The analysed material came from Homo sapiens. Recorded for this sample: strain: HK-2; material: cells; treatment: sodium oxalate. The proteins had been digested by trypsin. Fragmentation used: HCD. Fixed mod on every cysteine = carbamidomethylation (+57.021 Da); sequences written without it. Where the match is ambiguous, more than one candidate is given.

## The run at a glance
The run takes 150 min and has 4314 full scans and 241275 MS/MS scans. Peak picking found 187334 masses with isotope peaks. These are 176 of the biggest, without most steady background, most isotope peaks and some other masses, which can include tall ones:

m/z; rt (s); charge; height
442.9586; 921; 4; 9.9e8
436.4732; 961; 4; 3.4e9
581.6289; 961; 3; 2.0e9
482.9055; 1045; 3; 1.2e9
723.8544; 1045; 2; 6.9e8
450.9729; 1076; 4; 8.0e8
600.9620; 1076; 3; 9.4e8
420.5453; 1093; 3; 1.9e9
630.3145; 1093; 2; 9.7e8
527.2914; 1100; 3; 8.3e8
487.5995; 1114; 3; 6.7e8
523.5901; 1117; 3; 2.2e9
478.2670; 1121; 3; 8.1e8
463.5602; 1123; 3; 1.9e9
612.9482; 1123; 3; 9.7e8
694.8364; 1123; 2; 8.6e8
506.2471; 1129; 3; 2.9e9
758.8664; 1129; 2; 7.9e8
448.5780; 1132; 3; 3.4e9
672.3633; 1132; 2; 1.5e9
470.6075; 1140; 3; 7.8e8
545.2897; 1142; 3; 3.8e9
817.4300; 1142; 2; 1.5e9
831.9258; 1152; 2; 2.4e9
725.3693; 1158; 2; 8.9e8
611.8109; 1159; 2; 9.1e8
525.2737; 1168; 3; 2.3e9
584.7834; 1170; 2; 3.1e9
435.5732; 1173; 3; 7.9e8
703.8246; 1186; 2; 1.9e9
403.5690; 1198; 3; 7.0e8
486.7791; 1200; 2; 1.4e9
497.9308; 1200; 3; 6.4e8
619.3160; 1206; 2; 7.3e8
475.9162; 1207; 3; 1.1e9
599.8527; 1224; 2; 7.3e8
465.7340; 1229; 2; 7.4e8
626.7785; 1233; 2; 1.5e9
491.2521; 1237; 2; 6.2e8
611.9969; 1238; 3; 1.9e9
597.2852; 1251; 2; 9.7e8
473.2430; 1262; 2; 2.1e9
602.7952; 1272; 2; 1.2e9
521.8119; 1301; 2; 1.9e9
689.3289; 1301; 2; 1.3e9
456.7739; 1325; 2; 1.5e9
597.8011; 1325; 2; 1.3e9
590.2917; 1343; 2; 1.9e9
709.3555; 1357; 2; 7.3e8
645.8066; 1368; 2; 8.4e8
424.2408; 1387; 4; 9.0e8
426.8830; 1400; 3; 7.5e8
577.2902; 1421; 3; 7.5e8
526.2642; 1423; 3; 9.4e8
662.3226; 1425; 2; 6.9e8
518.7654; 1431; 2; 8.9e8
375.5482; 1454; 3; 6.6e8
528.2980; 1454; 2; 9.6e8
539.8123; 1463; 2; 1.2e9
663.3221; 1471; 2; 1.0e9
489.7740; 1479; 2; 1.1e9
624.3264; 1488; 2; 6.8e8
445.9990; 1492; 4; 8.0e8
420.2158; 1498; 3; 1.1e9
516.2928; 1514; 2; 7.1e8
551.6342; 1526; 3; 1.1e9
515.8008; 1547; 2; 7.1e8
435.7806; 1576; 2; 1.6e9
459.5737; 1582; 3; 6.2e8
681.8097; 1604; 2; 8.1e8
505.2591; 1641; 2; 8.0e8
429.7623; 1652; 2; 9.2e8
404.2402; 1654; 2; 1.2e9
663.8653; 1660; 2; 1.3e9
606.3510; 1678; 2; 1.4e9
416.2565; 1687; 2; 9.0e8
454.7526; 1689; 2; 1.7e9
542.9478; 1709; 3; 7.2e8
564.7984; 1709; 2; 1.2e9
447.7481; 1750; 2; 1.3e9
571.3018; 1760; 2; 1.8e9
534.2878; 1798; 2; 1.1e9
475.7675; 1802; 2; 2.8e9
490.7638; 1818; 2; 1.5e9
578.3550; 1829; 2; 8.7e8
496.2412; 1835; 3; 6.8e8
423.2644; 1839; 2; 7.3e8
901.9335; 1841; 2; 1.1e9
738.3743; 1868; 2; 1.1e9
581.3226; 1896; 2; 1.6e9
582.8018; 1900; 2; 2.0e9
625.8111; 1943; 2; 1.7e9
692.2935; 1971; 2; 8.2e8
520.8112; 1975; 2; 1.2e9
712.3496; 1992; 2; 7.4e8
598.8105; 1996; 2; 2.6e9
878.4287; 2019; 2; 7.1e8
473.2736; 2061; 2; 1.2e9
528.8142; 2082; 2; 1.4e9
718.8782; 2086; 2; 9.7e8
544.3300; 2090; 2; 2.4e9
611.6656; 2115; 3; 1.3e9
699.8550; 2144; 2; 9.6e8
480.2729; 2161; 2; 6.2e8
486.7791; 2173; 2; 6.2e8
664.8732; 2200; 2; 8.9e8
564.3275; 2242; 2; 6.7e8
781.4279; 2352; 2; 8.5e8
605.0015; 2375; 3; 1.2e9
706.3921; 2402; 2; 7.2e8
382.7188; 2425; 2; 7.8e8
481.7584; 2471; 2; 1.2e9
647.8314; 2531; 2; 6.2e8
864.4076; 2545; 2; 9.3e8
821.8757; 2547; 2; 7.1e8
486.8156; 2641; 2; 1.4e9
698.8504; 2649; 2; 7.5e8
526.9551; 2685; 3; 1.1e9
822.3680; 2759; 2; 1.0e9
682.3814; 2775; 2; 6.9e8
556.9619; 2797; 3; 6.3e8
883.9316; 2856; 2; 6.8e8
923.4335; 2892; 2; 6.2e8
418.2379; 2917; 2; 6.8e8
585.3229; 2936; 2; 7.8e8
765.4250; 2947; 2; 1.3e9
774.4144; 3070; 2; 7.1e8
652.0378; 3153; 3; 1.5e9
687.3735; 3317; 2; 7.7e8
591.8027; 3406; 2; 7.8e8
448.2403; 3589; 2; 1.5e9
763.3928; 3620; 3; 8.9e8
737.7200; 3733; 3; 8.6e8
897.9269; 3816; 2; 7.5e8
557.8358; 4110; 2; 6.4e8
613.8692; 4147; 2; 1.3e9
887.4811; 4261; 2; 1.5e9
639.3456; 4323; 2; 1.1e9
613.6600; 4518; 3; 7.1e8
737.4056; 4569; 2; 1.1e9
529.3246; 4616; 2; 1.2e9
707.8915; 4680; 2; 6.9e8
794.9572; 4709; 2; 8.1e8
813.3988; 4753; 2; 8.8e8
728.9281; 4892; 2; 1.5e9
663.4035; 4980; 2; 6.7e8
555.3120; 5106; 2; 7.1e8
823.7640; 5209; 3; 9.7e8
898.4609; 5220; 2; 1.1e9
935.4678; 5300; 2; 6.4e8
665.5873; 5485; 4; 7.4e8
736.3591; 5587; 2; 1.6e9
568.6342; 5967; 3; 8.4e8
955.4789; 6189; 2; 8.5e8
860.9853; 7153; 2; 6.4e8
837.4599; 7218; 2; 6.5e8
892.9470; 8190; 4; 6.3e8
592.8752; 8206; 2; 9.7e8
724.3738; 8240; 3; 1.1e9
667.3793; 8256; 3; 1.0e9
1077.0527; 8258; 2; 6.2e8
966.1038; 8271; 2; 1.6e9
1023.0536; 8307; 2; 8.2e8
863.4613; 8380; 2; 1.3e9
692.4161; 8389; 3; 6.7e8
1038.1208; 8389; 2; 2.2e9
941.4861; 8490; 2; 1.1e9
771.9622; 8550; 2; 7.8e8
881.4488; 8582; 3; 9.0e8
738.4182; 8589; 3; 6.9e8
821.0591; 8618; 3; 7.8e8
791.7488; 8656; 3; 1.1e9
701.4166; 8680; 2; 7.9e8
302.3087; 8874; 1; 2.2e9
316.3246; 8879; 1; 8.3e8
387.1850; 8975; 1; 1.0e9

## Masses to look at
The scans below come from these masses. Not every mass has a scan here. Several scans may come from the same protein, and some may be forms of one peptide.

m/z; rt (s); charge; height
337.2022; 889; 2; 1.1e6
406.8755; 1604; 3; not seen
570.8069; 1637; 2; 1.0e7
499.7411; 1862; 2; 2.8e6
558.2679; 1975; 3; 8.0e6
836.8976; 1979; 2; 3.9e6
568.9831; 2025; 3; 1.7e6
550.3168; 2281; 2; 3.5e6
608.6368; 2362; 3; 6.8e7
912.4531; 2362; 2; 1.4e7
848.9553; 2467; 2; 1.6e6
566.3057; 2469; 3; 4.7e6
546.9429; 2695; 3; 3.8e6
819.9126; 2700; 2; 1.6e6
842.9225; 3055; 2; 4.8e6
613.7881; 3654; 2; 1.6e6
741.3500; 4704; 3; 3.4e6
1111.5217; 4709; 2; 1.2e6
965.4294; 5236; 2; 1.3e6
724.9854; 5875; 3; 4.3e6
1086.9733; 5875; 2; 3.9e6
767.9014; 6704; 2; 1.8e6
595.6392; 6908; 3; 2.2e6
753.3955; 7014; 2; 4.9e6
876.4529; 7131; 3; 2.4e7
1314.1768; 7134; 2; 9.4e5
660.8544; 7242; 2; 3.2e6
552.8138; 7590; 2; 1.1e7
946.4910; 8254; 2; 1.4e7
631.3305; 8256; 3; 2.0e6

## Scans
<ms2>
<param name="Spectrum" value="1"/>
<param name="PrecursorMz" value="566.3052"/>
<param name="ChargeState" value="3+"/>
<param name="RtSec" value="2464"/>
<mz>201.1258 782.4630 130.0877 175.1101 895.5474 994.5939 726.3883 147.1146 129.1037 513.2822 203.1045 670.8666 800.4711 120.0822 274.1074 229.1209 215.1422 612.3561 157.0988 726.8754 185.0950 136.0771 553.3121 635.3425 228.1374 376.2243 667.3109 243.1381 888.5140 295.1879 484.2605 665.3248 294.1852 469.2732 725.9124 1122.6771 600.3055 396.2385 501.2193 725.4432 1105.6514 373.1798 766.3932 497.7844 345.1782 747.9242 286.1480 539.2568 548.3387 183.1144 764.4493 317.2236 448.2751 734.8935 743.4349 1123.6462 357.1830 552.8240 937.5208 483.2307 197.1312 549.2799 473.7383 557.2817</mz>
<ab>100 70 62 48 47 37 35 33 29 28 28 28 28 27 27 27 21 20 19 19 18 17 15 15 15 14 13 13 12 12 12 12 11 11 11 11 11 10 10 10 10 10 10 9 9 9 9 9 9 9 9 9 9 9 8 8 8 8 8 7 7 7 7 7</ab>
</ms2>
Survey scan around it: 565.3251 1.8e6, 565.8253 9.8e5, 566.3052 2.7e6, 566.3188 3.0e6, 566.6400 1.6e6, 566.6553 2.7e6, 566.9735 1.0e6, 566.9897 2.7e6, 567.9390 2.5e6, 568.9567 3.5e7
Annotation:
- 147.11: y1
- 317.22: y3
- 743.43: y8
- 800.47: y9
- 937.52: y10
- 469.27: y10 2+
- 497.78: y11 2+
- 635.34: y13 2+
- 670.87: y14 2+
- 734.89: y15 2+
- 229.12: b2
- 357.18: b3
- 129.10: y1-H2O
- 130.09: y1-NH3
- 726.39: y15-NH3 2+
- 557.28: b5-H2O
- 201.13: a2
- 120.08: imm(F)
Best hit: DLQAFQGHGAGNLAGLK (confidence 99%)
Source protein: Amino acid transporter heavy chain SLC3A2 (SLC3A2, P08195)

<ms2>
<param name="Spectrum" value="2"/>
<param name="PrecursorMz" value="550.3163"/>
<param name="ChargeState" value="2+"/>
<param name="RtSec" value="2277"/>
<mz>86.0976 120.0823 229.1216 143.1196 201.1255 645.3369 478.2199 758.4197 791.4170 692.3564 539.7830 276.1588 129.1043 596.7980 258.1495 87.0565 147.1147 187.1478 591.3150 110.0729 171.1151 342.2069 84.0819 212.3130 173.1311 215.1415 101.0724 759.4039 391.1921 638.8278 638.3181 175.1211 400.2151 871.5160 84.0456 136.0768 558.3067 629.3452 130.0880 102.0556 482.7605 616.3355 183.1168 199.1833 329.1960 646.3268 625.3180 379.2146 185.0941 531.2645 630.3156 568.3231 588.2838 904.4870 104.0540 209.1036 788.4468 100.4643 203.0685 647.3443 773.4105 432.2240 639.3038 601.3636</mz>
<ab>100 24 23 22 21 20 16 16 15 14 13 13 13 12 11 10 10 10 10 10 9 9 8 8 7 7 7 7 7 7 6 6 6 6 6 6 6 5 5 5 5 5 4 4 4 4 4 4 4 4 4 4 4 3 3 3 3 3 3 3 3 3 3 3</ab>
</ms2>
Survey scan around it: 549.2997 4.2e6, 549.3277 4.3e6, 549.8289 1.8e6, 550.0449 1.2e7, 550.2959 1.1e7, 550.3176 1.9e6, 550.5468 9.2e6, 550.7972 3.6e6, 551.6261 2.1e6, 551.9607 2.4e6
Annotation:
- 175.12: y1
- 329.20: y3
- 558.31: y5
- 645.34: y6
- 758.42: y7
- 871.52: y8
- 229.12: b2
- 342.21: b3
- 201.13: a2
- 84.05: imm(Q-NH3)
- 86.10: imm(L/I)
- 101.07: imm(Q)
Best hit: DLLLSTQPGR (confidence 99%)
Source protein: Amino acid transporter heavy chain SLC3A2 (SLC3A2, P08195)

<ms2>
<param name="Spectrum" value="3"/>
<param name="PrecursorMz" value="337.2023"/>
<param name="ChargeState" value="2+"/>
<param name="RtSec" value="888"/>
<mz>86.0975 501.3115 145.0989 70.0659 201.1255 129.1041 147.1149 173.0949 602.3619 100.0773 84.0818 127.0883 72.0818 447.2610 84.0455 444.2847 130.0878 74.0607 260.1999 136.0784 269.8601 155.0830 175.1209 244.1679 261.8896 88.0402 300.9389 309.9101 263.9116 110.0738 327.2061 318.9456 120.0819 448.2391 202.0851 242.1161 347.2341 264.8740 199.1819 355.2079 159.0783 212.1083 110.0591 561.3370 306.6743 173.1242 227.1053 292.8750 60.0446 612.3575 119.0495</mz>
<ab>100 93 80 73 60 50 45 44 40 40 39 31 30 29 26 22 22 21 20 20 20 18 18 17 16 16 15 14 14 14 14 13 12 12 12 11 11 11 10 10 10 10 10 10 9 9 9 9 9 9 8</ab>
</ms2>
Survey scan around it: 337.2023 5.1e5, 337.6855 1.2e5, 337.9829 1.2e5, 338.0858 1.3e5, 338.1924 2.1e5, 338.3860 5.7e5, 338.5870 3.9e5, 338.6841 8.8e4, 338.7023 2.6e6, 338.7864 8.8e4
Annotation:
- 147.11: y1
- 260.20: y2
- 347.23: y3
- 444.28: y4
- 501.31: y5
- 602.36: y6
- 173.09: b2
- 129.10: y1-H2O
- 130.09: y1-NH3
- 155.08: b2-H2O
- 212.11: b3-H2O
- 145.10: a2
- 159.08: internal TG
- 201.13: internal SI
- 242.12: internal GPS
- 60.04: imm(S)
- 70.07: imm(P)
- 74.06: imm(T)
- 84.08: imm(K-NH3)
- 86.10: imm(L/I)
Best hit: ATGPSIK (confidence 99%)
Source protein: Small ribosomal subunit protein RACK1 (RACK1, P63244)

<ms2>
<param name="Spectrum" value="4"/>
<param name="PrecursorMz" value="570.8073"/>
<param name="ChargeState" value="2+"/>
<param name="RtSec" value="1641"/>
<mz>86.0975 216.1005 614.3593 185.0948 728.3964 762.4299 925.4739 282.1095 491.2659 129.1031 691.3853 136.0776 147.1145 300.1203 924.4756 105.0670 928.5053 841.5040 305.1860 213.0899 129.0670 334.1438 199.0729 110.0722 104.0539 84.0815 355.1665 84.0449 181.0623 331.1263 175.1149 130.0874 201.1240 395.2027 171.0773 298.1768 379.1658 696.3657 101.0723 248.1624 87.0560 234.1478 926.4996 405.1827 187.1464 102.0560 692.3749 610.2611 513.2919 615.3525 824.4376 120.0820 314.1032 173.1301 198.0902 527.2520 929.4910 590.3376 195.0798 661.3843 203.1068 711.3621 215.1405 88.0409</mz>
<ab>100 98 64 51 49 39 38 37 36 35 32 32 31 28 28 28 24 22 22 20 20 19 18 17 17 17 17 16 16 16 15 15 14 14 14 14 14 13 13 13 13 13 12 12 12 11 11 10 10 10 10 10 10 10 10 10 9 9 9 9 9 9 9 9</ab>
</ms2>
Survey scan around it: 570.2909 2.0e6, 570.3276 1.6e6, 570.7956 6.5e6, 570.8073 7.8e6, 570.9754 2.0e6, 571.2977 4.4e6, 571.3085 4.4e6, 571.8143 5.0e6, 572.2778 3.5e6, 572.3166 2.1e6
Annotation:
- 147.11: y1
- 614.36: y5
- 728.40: y6
- 513.29: y9 2+
- 213.09: b2
- 300.12: b3
- 527.25: b5
- 129.10: y1-H2O
- 130.09: y1-NH3
- 195.08: b2-H2O
- 282.11: b3-H2O
- 395.20: b4-H2O
- 88.04: a1
- 185.09: a2
- 355.17: internal PEQ
- 84.04: imm(E-H2O)
- 84.08: imm(K-NH3)
- 86.10: imm(L/I)
- 87.06: imm(N)
- 101.07: imm(Q)
- 102.06: imm(E)
Best hit: DPSLNPEQLK (confidence 99%)
Source protein: Protein kinase C and casein kinase substrate in neurons protein 2 (PACSIN2, Q9UNF0)

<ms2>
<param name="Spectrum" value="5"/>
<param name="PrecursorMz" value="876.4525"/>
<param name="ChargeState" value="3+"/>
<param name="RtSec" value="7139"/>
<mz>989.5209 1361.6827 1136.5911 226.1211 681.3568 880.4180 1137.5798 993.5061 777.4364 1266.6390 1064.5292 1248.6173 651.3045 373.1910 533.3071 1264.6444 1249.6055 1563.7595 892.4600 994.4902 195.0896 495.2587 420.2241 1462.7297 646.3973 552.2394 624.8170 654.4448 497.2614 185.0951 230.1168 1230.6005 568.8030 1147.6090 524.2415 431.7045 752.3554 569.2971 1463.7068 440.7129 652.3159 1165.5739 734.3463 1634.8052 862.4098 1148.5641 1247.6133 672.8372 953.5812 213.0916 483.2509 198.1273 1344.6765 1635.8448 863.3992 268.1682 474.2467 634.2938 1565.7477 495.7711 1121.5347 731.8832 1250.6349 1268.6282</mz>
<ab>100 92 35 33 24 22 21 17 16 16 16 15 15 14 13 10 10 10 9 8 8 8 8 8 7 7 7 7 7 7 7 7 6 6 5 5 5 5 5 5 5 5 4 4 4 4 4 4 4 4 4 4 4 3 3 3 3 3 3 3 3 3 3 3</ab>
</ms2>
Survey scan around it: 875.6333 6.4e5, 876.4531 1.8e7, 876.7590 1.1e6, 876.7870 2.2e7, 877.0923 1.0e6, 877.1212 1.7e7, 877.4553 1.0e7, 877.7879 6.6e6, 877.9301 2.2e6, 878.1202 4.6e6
Annotation:
- 420.22: y4
- 533.31: y5
- 646.40: y6
- 777.44: y7
- 892.46: y8
- 989.52: y9
- 495.26: y9 2+
- 1136.59: y10
- 568.80: y10 2+
- 1264.64: y11
- 1361.68: y12
- 681.36: y12 2+
- 1462.73: y13
- 731.88: y13 2+
- 1563.76: y14
- 1634.81: y15
- 195.09: b2
- 552.24: b5
- 651.30: b6
- 752.36: b7
- 880.42: b8
- 440.71: b8 2+
- 993.51: b9
- 497.26: b9 2+
- 1064.53: b10
- 1165.57: b11
- 1266.64: b12
- 1247.61: y11-NH3
- 1344.68: y12-NH3
- 672.84: y12-NH3 2+
- 734.35: b7-H2O
- 862.41: b8-H2O
- 863.40: b8-NH3
- 431.70: b8-H2O 2+
- 1148.56: b11-NH3
- 1248.62: b12-H2O
- 1249.61: b12-NH3
- 624.82: b12-H2O 2+
- 524.24: a5
- 198.13: internal PQ-CO
- 226.12: internal PQ
- 230.12: internal TQ
- 373.19: internal PQF
Best hit: GHNGWVTQIATTPQFPDMILSASR (confidence 99%)
Source protein: Small ribosomal subunit protein RACK1 (RACK1, P63244)

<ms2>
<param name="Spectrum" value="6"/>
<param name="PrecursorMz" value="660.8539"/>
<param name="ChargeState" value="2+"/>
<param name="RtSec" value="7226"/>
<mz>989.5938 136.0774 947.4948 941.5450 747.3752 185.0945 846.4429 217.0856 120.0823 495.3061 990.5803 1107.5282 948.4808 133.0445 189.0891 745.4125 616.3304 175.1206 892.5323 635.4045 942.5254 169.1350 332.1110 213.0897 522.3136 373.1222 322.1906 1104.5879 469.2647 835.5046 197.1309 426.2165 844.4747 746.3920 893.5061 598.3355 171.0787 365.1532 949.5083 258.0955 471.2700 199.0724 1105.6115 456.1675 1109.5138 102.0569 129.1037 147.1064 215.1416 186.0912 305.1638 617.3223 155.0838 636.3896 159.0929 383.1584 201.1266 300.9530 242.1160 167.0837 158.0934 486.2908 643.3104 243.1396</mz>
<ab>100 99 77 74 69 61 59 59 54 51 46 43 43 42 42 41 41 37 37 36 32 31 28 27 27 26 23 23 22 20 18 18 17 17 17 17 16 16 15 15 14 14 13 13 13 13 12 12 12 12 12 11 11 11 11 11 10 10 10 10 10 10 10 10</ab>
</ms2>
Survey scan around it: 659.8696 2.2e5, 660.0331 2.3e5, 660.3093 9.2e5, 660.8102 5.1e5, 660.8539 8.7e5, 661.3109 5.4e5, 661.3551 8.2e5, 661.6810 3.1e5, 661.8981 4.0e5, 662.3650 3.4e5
Annotation:
- 175.12: y1
- 322.19: y2
- 522.31: y4
- 635.40: y5
- 835.50: y7
- 892.53: y8
- 989.59: y9
- 495.31: y9 2+
- 1104.59: y10
- 617.32: y11 2+
- 217.09: b2
- 332.11: b3
- 158.09: y1-NH3
- 305.16: y2-NH3
- 486.29: y9-H2O 2+
- 199.07: b2-H2O
- 189.09: a2
- 242.12: internal PGS
- 102.06: imm(E)
- 120.08: imm(F)
Best hit: SEDPGSLLSLFR (confidence 99%)
Source protein: Amino acid transporter heavy chain SLC3A2 (SLC3A2, P08195)

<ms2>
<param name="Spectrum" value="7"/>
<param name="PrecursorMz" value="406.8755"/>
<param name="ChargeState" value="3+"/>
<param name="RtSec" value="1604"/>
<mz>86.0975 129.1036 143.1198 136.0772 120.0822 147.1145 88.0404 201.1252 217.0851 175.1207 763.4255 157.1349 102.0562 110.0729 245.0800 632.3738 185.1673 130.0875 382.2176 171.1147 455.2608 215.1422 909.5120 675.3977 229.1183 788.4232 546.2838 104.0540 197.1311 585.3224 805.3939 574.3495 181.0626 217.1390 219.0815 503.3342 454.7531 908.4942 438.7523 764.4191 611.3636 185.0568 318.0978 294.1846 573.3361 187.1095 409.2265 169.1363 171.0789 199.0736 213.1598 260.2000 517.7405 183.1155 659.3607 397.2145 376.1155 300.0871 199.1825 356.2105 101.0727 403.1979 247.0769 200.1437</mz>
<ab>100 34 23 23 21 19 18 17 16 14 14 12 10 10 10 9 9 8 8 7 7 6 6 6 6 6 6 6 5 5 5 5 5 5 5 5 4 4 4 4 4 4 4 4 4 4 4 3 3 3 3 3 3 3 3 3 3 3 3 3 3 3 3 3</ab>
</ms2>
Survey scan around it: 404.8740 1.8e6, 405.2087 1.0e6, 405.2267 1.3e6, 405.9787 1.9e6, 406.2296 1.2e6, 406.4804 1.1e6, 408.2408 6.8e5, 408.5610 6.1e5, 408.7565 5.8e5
Annotation: nothing assigned
Best hit: unknown

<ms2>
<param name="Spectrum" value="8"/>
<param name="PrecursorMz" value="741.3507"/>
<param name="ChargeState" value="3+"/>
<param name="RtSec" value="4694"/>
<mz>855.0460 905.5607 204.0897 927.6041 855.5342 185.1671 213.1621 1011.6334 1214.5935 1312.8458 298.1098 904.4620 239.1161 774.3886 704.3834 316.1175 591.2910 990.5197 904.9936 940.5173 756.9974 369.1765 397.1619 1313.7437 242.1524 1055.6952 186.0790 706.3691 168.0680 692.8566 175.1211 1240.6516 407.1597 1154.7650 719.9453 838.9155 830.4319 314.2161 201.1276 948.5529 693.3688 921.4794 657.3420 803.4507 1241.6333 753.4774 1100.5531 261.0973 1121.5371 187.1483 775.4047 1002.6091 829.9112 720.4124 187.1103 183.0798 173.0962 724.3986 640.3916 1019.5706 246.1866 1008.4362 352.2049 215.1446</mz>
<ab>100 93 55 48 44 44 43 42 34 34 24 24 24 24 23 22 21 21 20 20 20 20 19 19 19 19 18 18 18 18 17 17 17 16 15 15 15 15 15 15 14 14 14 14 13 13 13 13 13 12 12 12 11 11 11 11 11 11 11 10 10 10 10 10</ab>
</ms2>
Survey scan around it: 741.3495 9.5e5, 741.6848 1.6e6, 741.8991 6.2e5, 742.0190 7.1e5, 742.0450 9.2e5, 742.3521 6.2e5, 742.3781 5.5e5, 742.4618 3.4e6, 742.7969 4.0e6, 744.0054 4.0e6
Annotation:
- 175.12: y1
- 591.29: y4
- 704.38: y5
- 803.45: y6
- 940.52: y7
- 1100.55: y8
- 1214.59: y9
- 657.34: y10 2+
- 692.86: y11 2+
- 774.39: y12 2+
- 838.92: y13 2+
- 316.12: b3
- 1008.44: b9
- 829.91: y13-H2O 2+
- 183.08: b2-H2O
- 298.11: b3-H2O
- 173.10: a2
Best hit: EADVMEYAVNCHVITWER (confidence 99%)
Source protein: Phosphatidylserine synthase 1 (PTDSS1, P48651)

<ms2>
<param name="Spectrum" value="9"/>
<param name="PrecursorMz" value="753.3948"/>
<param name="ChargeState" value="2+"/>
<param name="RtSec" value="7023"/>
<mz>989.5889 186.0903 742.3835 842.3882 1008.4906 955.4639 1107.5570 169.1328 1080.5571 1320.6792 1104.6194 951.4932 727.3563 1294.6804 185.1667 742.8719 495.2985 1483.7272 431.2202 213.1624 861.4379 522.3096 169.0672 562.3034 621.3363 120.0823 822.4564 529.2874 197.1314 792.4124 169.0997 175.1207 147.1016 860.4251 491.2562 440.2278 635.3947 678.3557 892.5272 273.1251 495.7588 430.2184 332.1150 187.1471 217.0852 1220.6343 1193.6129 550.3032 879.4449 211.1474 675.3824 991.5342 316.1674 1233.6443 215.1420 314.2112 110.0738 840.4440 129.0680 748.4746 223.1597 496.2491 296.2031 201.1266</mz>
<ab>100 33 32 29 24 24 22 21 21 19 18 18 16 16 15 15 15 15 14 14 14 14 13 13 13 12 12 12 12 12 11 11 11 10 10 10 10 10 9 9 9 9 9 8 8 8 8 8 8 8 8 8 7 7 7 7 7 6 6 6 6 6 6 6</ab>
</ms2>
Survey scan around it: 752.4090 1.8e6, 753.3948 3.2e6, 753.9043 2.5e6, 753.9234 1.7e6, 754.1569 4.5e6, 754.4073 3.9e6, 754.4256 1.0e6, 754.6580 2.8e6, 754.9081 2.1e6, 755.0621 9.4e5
Compared with scan 6, this peptide measures about 185.08 Da heavier. The peaks in common include that scan's y1, y4, y5, y8, y9 and y9 2+.
Annotation:
- 175.12: y1
- 522.31: y4
- 635.39: y5
- 748.47: y6
- 892.53: y8
- 989.59: y9
- 495.30: y9 2+
- 1104.62: y10
- 1320.68: y12
- 186.09: b2
- 273.13: b3
- 332.12: internal SED
- 120.08: imm(F)
Best hit: GQSEDPGSLLSLFR (confidence 99%)
Source protein: Amino acid transporter heavy chain SLC3A2 (SLC3A2, P08195)
Apparently also in the isolation window: LVTLEEFLASTQR [z=2] - b2 213.16, b3 314.21, y5 562.30, y6 675.38, y7 822.46, y11 1294.68

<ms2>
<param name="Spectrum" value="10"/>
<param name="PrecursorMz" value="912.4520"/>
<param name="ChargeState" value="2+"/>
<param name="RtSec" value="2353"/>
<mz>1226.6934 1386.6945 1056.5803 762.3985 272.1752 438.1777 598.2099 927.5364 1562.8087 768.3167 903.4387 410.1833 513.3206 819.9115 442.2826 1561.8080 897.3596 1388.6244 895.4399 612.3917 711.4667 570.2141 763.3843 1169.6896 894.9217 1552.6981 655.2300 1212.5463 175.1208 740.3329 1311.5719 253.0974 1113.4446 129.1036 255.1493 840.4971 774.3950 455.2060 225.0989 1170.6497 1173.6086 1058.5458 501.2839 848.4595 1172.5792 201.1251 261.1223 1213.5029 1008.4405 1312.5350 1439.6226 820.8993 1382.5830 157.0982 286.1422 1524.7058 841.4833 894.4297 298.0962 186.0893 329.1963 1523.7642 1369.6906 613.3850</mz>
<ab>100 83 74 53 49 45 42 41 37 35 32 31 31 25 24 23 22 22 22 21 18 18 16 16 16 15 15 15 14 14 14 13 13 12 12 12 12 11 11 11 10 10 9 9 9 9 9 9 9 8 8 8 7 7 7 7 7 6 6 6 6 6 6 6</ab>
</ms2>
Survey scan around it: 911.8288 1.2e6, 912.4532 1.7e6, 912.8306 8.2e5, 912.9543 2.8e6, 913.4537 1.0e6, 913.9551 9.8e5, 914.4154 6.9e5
Annotation:
- 175.12: y1
- 272.18: y2
- 442.28: y4
- 513.32: y5
- 612.39: y6
- 711.47: y7
- 840.50: y8
- 927.54: y9
- 1056.58: y10
- 1226.69: y12
- 1386.69: y13
- 1523.76: y14
- 762.40: y14 2+
- 819.91: y15 2+
- 186.09: b2
- 438.18: b4
- 598.21: b5
- 655.23: b6
- 768.32: b7
- 897.36: b8
- 1113.44: b10
- 1311.57: b12
- 1439.62: b14
- 1552.70: b15
- 255.15: y2-NH3
- 1369.69: y13-NH3
- 410.18: a4
- 570.21: a5
- 903.44: parent-H2O 2+
- 225.10: internal DH-CO
- 253.10: internal DH
Best hit: GQDHCGIESEVVAGIPR (confidence 99%)
Source protein: Cathepsin B (CTSB, P07858)

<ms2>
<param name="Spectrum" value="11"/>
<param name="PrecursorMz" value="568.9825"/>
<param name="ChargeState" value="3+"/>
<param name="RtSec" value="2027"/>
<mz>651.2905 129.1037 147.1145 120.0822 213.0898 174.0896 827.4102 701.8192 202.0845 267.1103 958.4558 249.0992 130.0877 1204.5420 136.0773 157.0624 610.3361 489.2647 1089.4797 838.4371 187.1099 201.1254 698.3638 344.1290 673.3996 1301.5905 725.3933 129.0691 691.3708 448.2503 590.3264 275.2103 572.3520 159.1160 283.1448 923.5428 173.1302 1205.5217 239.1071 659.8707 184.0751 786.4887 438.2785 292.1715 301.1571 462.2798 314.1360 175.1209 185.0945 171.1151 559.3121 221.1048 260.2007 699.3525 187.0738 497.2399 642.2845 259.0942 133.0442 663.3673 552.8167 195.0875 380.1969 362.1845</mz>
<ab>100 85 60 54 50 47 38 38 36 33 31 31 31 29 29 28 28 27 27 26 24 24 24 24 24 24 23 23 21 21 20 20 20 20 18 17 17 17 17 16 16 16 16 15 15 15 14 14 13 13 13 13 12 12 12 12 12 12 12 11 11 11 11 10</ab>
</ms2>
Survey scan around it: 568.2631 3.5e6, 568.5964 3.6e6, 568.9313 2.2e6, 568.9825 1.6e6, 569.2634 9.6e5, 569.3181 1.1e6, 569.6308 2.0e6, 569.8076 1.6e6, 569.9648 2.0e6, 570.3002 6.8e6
Annotation:
- 147.11: y1
- 572.35: y5
- 673.40: y6
- 786.49: y7
- 923.54: y8
- 462.28: y8 2+
- 663.37: y12 2+
- 267.11: b2
- 380.20: b3
- 129.10: y1-H2O
- 130.09: y1-NH3
- 249.10: b2-H2O
- 362.18: b3-H2O
- 651.29: b6-H2O
Best hit: EHLASMIHLTPTQVK (confidence 90%)
Source protein: Homeobox protein Nkx-2.4 (NKX2-4, Q9H2Z4) (or a close relative)

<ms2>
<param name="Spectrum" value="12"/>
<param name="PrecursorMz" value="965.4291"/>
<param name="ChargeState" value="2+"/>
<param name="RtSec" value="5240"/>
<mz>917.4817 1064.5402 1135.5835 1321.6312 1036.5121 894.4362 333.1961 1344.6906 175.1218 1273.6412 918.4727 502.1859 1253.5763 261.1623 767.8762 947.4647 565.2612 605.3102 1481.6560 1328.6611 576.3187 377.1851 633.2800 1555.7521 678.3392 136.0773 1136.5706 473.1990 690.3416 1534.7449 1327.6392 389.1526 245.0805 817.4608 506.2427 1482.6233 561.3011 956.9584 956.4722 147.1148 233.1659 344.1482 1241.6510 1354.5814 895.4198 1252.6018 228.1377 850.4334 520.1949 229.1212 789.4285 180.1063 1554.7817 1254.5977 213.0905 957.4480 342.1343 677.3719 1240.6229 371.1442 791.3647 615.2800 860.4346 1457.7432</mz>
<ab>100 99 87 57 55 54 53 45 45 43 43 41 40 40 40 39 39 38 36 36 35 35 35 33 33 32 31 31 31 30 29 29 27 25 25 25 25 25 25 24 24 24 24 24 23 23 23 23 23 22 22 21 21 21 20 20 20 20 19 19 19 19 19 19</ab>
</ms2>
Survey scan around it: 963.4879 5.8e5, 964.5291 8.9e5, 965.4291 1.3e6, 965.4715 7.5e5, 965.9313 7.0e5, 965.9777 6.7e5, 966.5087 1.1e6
Annotation:
- 175.12: y1
- 377.19: y3
- 561.30: y5
- 690.34: y6
- 860.43: y8
- 917.48: y9
- 1064.54: y10
- 1135.58: y11
- 1321.63: y12
- 1481.66: y13
Best hit: GSCGSCWAFGAVEAISDR (confidence 99%)
Source protein: Cathepsin B (CTSB, P07858)

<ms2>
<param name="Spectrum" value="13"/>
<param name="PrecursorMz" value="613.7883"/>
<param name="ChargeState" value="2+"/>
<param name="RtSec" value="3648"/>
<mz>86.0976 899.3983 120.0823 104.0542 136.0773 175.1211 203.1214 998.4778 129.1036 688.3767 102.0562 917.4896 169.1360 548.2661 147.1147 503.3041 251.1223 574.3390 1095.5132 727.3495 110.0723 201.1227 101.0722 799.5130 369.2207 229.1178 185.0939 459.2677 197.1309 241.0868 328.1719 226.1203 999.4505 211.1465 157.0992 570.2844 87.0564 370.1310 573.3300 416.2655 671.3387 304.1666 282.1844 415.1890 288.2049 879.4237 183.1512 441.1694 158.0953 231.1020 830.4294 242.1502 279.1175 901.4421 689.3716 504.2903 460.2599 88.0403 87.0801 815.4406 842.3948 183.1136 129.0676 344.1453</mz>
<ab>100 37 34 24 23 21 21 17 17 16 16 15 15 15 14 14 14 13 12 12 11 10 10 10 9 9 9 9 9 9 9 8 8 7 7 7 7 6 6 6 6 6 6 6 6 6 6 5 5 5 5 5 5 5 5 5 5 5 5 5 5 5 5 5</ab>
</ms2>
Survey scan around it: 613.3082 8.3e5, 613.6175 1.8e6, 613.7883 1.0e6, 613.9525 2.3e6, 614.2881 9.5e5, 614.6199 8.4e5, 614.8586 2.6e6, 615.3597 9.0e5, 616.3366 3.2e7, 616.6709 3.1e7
Annotation:
- 175.12: y1
- 304.17: y2
- 727.35: y5
- 899.40: y7
- 998.48: y8
- 1095.51: y9
- 548.27: y9 2+
- 328.17: b3
- 158.10: y1-NH3
- 88.04: imm(D)
- 102.06: imm(E)
- 104.05: imm(M)
- 120.08: imm(F)
Best hit: MPVGDFFEER (confidence 99%)
Source protein: Bromodomain adjacent to zinc finger domain protein 2A (BAZ2A, Q9UIF9)

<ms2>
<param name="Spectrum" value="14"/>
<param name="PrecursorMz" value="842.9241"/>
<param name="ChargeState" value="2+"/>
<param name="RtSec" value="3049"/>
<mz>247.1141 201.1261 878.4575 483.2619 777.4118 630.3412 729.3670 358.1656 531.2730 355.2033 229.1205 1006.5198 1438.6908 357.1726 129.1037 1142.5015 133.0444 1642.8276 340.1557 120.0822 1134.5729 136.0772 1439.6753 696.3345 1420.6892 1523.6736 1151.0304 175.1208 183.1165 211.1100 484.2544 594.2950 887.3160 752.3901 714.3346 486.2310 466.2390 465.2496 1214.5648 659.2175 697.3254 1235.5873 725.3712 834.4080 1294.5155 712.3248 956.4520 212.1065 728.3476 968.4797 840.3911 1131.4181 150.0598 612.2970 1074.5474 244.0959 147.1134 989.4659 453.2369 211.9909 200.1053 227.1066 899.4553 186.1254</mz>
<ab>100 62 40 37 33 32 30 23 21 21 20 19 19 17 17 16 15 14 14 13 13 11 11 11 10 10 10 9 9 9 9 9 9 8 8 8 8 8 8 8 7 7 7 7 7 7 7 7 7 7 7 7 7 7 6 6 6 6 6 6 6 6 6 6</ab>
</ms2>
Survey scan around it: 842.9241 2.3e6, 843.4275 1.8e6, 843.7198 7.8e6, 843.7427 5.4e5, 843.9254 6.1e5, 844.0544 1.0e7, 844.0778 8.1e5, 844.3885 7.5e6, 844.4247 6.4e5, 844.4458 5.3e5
Annotation:
- 150.06: y1
- 247.11: y2
- 729.37: y6
- 1214.56: y10
- 229.12: b2
- 358.17: b3
- 714.33: b6
- 956.45: b8
- 1438.69: b12
- 486.23: y4-NH3
- 712.32: y6-NH3
- 840.39: y7-H2O
- 1439.68: y12-NH3
- 211.11: b2-H2O
- 340.16: b3-H2O
- 453.24: b4-H2O
- 696.33: b6-H2O
- 1420.69: b12-H2O
- 201.13: a2
- 834.41: parent-NH3 2+
- 227.11: internal EP
- 244.10: internal NE
- 355.20: internal PEK
- 483.26: internal PEKQ
Best hit: EVELNELEPEKQPM (confidence 99%)
Source protein: Amino acid transporter heavy chain SLC3A2 (SLC3A2, P08195)

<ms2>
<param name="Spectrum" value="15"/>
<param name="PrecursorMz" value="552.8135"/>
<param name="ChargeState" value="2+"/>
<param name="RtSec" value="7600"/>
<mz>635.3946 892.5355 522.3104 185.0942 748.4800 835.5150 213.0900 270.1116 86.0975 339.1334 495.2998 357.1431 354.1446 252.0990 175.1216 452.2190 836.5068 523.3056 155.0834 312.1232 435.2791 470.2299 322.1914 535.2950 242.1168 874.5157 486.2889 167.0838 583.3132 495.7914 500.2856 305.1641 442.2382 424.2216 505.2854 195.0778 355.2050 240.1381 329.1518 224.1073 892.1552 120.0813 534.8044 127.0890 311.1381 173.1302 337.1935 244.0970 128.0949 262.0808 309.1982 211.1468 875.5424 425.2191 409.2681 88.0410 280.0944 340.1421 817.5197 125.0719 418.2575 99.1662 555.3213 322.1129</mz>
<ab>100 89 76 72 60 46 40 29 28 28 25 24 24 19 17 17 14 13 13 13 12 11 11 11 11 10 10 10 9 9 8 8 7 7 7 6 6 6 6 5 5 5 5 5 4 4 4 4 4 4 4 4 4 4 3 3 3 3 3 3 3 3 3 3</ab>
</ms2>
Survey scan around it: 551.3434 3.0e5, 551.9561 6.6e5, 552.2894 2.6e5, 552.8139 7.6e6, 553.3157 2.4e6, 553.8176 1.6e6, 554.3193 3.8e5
Relative to scan 6, this peptide measures about 216.08 Da lighter. Shared peaks include that scan's y1, y2, y4, y5, y7, y8 and y9 2+.
Annotation:
- 175.12: y1
- 322.19: y2
- 435.28: y3
- 522.31: y4
- 635.39: y5
- 748.48: y6
- 835.52: y7
- 418.26: y7 2+
- 892.54: y8
- 495.30: y9 2+
- 213.09: b2
- 270.11: b3
- 357.14: b4
- 470.23: b5
- 583.31: b6
- 305.16: y2-NH3
- 505.29: y4-NH3
- 309.20: y5-H2O 2+
- 874.52: y8-H2O
- 486.29: y9-H2O 2+
- 195.08: b2-H2O
- 252.10: b3-H2O
- 339.13: b4-H2O
- 452.22: b5-H2O
- 88.04: a1
- 185.09: a2
- 242.12: a3
- 329.15: a4
- 442.24: a5
- 555.32: a6
- 127.09: internal PG-CO
- 155.08: internal PG
- 86.10: imm(L/I)
- 120.08: imm(F)
Best hit: DPGSLLSLFR (confidence 99%)
Source protein: Amino acid transporter heavy chain SLC3A2 (SLC3A2, P08195)

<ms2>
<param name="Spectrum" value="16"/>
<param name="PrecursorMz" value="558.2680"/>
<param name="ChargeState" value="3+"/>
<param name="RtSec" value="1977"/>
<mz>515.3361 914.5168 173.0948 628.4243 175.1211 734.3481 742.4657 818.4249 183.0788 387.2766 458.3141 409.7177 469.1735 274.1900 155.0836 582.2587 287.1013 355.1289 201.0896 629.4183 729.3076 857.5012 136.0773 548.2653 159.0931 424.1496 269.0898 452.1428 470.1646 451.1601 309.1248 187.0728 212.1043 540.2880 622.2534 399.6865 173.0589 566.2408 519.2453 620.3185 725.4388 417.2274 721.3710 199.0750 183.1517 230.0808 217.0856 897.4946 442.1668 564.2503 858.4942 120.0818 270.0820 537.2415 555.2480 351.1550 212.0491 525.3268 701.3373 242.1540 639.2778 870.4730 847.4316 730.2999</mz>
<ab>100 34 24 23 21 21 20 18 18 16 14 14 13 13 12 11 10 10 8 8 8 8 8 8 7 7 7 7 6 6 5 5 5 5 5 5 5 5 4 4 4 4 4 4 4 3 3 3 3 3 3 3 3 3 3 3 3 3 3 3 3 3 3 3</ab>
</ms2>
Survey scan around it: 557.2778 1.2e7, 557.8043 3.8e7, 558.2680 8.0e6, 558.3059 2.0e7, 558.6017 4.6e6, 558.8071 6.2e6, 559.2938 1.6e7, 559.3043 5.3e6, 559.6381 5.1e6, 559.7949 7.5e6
Annotation:
- 175.12: y1
- 417.23: y3
- 548.27: y4
- 734.35: y5
- 847.43: y6
- 566.24: b5
- 729.31: b6
- 136.08: imm(Y)
- 159.09: imm(W)
Best hit: DQHGQYPIWMNQR (confidence 90%)
Source protein: Protein LLP homolog (LLPH, Q9BRT6)

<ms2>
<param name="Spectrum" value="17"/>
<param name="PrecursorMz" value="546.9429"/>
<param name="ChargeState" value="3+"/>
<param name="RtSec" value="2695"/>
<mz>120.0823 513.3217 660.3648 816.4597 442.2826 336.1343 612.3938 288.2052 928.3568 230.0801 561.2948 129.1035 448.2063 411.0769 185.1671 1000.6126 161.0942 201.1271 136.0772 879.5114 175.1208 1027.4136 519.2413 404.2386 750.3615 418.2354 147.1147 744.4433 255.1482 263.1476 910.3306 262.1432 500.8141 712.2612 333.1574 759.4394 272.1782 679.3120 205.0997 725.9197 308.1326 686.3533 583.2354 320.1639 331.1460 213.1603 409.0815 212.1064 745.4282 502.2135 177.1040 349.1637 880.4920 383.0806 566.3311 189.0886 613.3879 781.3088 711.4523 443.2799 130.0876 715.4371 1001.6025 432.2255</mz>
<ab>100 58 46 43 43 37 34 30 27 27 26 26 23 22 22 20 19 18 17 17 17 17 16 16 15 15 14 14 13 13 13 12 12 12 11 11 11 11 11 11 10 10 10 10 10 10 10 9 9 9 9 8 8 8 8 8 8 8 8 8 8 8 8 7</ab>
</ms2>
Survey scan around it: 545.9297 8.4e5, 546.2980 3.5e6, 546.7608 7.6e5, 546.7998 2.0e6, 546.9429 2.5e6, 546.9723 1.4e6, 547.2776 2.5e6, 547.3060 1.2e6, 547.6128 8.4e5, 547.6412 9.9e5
Relative to scan 10, this peptide measures about 185.08 Da lighter. Recurring here: that scan's y1, y2, y4, y5, y6 and y7. Shifted by that mass: scan 10's b7 to 583.24 (b5 here), b10 to 928.36 (b8 here).
Annotation:
- 175.12: y1
- 272.18: y2
- 442.28: y4
- 513.32: y5
- 612.39: y6
- 711.45: y7
- 583.24: b5
- 928.36: b8
- 1027.41: b9
- 255.15: y2-NH3
- 781.31: b7-H2O
- 910.33: b8-H2O
- 331.15: internal CGI
Best hit: DHCGIESEVVAGIPR (confidence 99%)
Source protein: Cathepsin B (CTSB, P07858)

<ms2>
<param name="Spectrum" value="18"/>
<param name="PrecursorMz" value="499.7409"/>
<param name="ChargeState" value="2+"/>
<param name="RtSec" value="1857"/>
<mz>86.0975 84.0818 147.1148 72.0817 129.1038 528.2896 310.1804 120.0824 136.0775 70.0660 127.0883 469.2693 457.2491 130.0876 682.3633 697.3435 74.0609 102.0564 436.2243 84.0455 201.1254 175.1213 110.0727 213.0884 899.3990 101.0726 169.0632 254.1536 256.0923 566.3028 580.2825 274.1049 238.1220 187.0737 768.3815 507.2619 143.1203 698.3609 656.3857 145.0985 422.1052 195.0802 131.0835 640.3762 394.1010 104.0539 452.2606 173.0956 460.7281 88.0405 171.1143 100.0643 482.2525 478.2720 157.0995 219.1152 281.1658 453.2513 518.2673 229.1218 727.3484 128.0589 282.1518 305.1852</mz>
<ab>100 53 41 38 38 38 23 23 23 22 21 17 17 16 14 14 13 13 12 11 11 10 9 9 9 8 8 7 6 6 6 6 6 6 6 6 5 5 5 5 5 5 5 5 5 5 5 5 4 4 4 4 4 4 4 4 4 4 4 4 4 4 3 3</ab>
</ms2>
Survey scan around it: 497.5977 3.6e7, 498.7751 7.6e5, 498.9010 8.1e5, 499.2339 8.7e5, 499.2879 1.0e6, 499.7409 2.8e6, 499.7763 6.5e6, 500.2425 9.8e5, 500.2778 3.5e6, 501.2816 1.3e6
Relative to scan 13, this peptide measures about 228.09 Da lighter. Shared peaks include scan 13's y1, y5 and y7.
Annotation:
- 175.12: y1
- 580.28: y4
- 727.35: y5
- 899.40: y7
- 157.10: b2
- 129.10: a2
- 72.08: imm(V)
- 84.05: imm(E-H2O)
- 88.04: imm(D)
- 102.06: imm(E)
- 120.08: imm(F)
Best hit: VGDFFEER (confidence 70%)
Source protein: Bromodomain adjacent to zinc finger domain protein 2A (BAZ2A, Q9UIF9), if the peptide is right

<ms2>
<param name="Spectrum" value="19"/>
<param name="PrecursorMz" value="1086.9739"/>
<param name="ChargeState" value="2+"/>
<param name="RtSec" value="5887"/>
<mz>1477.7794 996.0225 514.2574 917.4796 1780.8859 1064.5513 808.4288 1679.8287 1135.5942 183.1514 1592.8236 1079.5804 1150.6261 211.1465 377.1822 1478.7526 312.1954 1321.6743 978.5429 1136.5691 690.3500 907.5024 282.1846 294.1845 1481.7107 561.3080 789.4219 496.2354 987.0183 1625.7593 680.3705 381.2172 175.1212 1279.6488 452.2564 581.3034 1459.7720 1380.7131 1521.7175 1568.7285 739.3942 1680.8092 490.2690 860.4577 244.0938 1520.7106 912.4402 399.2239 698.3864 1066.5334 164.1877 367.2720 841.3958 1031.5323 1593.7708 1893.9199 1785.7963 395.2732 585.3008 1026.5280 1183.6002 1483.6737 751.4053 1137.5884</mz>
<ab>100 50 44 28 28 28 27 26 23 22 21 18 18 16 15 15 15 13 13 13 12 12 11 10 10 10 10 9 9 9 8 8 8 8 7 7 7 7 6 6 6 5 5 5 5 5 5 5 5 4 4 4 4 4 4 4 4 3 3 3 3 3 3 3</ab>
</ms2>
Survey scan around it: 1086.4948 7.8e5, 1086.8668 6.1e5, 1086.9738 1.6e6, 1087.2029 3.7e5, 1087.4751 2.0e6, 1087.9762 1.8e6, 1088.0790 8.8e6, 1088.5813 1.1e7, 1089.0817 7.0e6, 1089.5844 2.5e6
Relative to scan 12, the neutral mass is about 243.09 Da heavier. Shared peaks include scan 12's y1, y3, y5, y6, y9, y10 and y11.
Annotation:
- 175.12: y1
- 377.18: y3
- 490.27: y4
- 561.31: y5
- 690.35: y6
- 789.42: y7
- 860.46: y8
- 917.48: y9
- 1064.55: y10
- 1135.59: y11
- 1321.67: y12
- 1481.71: y13
- 1568.73: y14
- 1625.76: y15
- 1785.80: y16
- 244.09: b2
Best hit: DQGSCGSCWAFGAVEAISDR (confidence 99%)
Source protein: Cathepsin B (CTSB, P07858)

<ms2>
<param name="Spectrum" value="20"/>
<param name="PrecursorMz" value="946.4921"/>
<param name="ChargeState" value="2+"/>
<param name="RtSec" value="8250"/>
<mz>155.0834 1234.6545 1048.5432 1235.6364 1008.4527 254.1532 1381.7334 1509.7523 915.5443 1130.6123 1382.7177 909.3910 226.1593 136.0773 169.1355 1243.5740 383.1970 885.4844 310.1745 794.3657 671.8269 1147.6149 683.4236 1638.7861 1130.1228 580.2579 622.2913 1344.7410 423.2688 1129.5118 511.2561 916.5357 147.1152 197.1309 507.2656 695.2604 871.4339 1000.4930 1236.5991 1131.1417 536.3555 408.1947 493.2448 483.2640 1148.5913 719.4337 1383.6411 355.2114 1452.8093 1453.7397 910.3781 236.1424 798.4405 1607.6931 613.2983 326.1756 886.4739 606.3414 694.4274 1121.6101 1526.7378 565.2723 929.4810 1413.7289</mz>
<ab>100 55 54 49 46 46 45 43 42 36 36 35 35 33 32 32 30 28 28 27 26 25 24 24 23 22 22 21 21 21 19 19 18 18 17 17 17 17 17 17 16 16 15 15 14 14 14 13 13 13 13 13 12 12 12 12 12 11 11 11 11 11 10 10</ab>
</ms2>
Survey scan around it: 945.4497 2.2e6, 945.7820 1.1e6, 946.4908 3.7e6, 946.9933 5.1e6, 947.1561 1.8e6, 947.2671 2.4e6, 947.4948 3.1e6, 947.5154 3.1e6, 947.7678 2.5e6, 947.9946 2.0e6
Annotation:
- 147.12: y1
- 310.17: y2
- 423.27: y3
- 536.36: y4
- 683.42: y5
- 798.44: y6
- 885.48: y7
- 1048.54: y8
- 1147.61: y9
- 1234.65: y10
- 1381.73: y11
- 1509.75: y13
- 1638.79: y14
- 155.08: b2
- 254.15: b3
- 383.20: b4
- 511.26: b6
- 236.14: b3-H2O
- 493.24: b6-H2O
- 226.16: a3
- 483.26: a6
- 326.18: internal PVE
- 136.08: imm(Y)
Best hit: GPVEGAFSVYSDFLLYK (confidence 99%)
Source protein: Cathepsin B (CTSB, P07858)

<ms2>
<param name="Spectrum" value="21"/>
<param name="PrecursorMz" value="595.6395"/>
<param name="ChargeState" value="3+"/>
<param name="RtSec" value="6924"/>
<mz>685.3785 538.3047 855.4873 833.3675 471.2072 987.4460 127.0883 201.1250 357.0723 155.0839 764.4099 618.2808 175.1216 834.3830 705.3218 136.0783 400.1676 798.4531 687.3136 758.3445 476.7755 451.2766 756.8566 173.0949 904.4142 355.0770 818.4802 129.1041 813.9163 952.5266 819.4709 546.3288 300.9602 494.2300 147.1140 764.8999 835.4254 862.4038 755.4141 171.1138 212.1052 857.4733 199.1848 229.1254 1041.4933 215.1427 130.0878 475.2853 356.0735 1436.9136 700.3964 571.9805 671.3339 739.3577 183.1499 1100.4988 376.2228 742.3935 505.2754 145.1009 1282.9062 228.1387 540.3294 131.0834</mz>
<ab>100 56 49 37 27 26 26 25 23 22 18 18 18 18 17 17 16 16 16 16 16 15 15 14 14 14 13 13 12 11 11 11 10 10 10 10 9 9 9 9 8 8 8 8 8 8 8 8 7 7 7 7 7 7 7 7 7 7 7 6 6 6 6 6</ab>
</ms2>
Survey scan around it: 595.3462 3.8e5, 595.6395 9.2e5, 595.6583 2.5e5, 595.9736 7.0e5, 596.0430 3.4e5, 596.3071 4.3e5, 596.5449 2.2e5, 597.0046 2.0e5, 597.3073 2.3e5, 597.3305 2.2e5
Annotation:
- 175.12: y1
- 451.28: y3
- 538.30: y4
- 685.38: y5
- 798.45: y6
- 855.49: y7
- 952.53: y8
- 476.78: y8 2+
- 505.28: y9 2+
- 835.43: y15 2+
- 400.17: b3
- 471.21: b4
- 618.28: b5
- 705.32: b6
- 833.37: b8
- 987.45: b10
- 494.23: b10 2+
- 1100.50: b11
- 758.34: b7-H2O
- 127.09: internal GP-CO
- 155.08: internal GP
- 171.11: internal GL
- 212.11: internal GPG
- 136.08: imm(Y)
Best hit: DFHAFSAGPGLFSYIR (confidence 99%)
Source protein: Amino acid transporter heavy chain SLC3A2 (SLC3A2, P08195)

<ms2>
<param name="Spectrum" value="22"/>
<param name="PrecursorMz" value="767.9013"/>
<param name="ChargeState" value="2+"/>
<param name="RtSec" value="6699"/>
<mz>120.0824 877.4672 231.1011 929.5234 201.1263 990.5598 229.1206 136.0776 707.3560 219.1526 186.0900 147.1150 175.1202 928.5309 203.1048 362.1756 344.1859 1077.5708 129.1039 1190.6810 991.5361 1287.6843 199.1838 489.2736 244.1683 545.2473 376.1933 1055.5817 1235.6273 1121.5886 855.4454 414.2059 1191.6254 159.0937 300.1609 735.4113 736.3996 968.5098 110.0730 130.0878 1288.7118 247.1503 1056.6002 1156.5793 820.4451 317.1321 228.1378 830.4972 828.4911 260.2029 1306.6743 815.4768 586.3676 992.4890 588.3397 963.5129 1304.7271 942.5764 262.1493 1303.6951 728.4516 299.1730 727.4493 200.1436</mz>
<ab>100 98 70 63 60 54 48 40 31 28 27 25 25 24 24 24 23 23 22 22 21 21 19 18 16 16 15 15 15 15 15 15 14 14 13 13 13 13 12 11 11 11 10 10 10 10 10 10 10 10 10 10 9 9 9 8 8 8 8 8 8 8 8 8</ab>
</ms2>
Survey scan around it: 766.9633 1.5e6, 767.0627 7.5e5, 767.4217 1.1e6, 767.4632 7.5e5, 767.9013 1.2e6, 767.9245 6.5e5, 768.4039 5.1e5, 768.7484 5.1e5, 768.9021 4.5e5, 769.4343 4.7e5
Annotation:
- 175.12: y1
- 707.36: y6
- 820.45: y7
- 877.47: y8
- 990.56: y9
- 1121.59: y10
- 1235.63: y11
- 1306.67: y12
- 229.12: b2
- 300.16: b3
- 414.21: b4
- 545.25: b5
- 201.13: a2
- 299.17: internal IAN
- 317.13: internal ANM
Best hit: DIANMLGLSNTVMR (confidence 99%)
Source protein: Golgi SNAP receptor complex member 2 (GOSR2, O14653)

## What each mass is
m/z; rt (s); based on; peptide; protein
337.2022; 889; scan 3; ATGPSIK; RACK1
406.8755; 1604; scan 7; unlabelled; -
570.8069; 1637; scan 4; DPSLNPEQLK; PACSIN2
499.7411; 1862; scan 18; VGDFFEER (uncertain); BAZ2A, if the peptide is right
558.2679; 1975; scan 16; DQHGQYPIWMNQR; LLPH
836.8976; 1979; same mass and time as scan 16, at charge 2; DQHGQYPIWMNQR; LLPH
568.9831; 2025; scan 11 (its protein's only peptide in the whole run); EHLASMIHLTPTQVK; NKX2-4 (or a close relative) (rests on one peptide)
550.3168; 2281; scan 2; DLLLSTQPGR; SLC3A2
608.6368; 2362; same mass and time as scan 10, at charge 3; GQDHCGIESEVVAGIPR; CTSB
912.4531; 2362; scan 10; GQDHCGIESEVVAGIPR; CTSB
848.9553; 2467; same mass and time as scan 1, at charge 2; DLQAFQGHGAGNLAGLK; SLC3A2
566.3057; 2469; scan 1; DLQAFQGHGAGNLAGLK; SLC3A2
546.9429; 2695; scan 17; DHCGIESEVVAGIPR; CTSB
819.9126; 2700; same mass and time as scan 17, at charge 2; DHCGIESEVVAGIPR; CTSB
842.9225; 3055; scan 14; EVELNELEPEKQPM; SLC3A2
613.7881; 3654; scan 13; MPVGDFFEER; BAZ2A
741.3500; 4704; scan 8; EADVMEYAVNCHVITWER; PTDSS1
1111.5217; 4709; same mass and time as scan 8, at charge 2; EADVMEYAVNCHVITWER; PTDSS1
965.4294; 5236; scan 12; GSCGSCWAFGAVEAISDR; CTSB
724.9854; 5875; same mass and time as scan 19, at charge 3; DQGSCGSCWAFGAVEAISDR; CTSB
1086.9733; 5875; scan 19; DQGSCGSCWAFGAVEAISDR; CTSB
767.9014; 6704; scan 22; DIANMLGLSNTVMR; GOSR2
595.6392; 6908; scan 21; DFHAFSAGPGLFSYIR; SLC3A2
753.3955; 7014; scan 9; GQSEDPGSLLSLFR; SLC3A2
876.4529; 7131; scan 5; GHNGWVTQIATTPQFPDMILSASR; RACK1
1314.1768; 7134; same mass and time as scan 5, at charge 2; GHNGWVTQIATTPQFPDMILSASR; RACK1
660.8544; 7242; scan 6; SEDPGSLLSLFR; SLC3A2
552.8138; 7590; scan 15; DPGSLLSLFR; SLC3A2
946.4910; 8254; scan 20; GPVEGAFSVYSDFLLYK; CTSB
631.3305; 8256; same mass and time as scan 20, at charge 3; GPVEGAFSVYSDFLLYK; CTSB

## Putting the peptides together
- Scans 1, 2, 6, 9, 14, 15 and 21: 7 peptides of Amino acid transporter heavy chain SLC3A2 (SLC3A2, P08195). These scans cover residues 112-125, 229-245, 511-524, 540-555 and 594-603 of its 630 residues.
- Scans 3 and 5: 2 peptides of Small ribosomal subunit protein RACK1 (RACK1, P63244). These scans cover residues 13-36 and 251-257 of its 317 residues.
- Scans 10, 12, 17, 19 and 20: 5 peptides of Cathepsin B (CTSB, P07858). These scans cover residues 101-120, 247-263 and 315-331 of its 339 residues.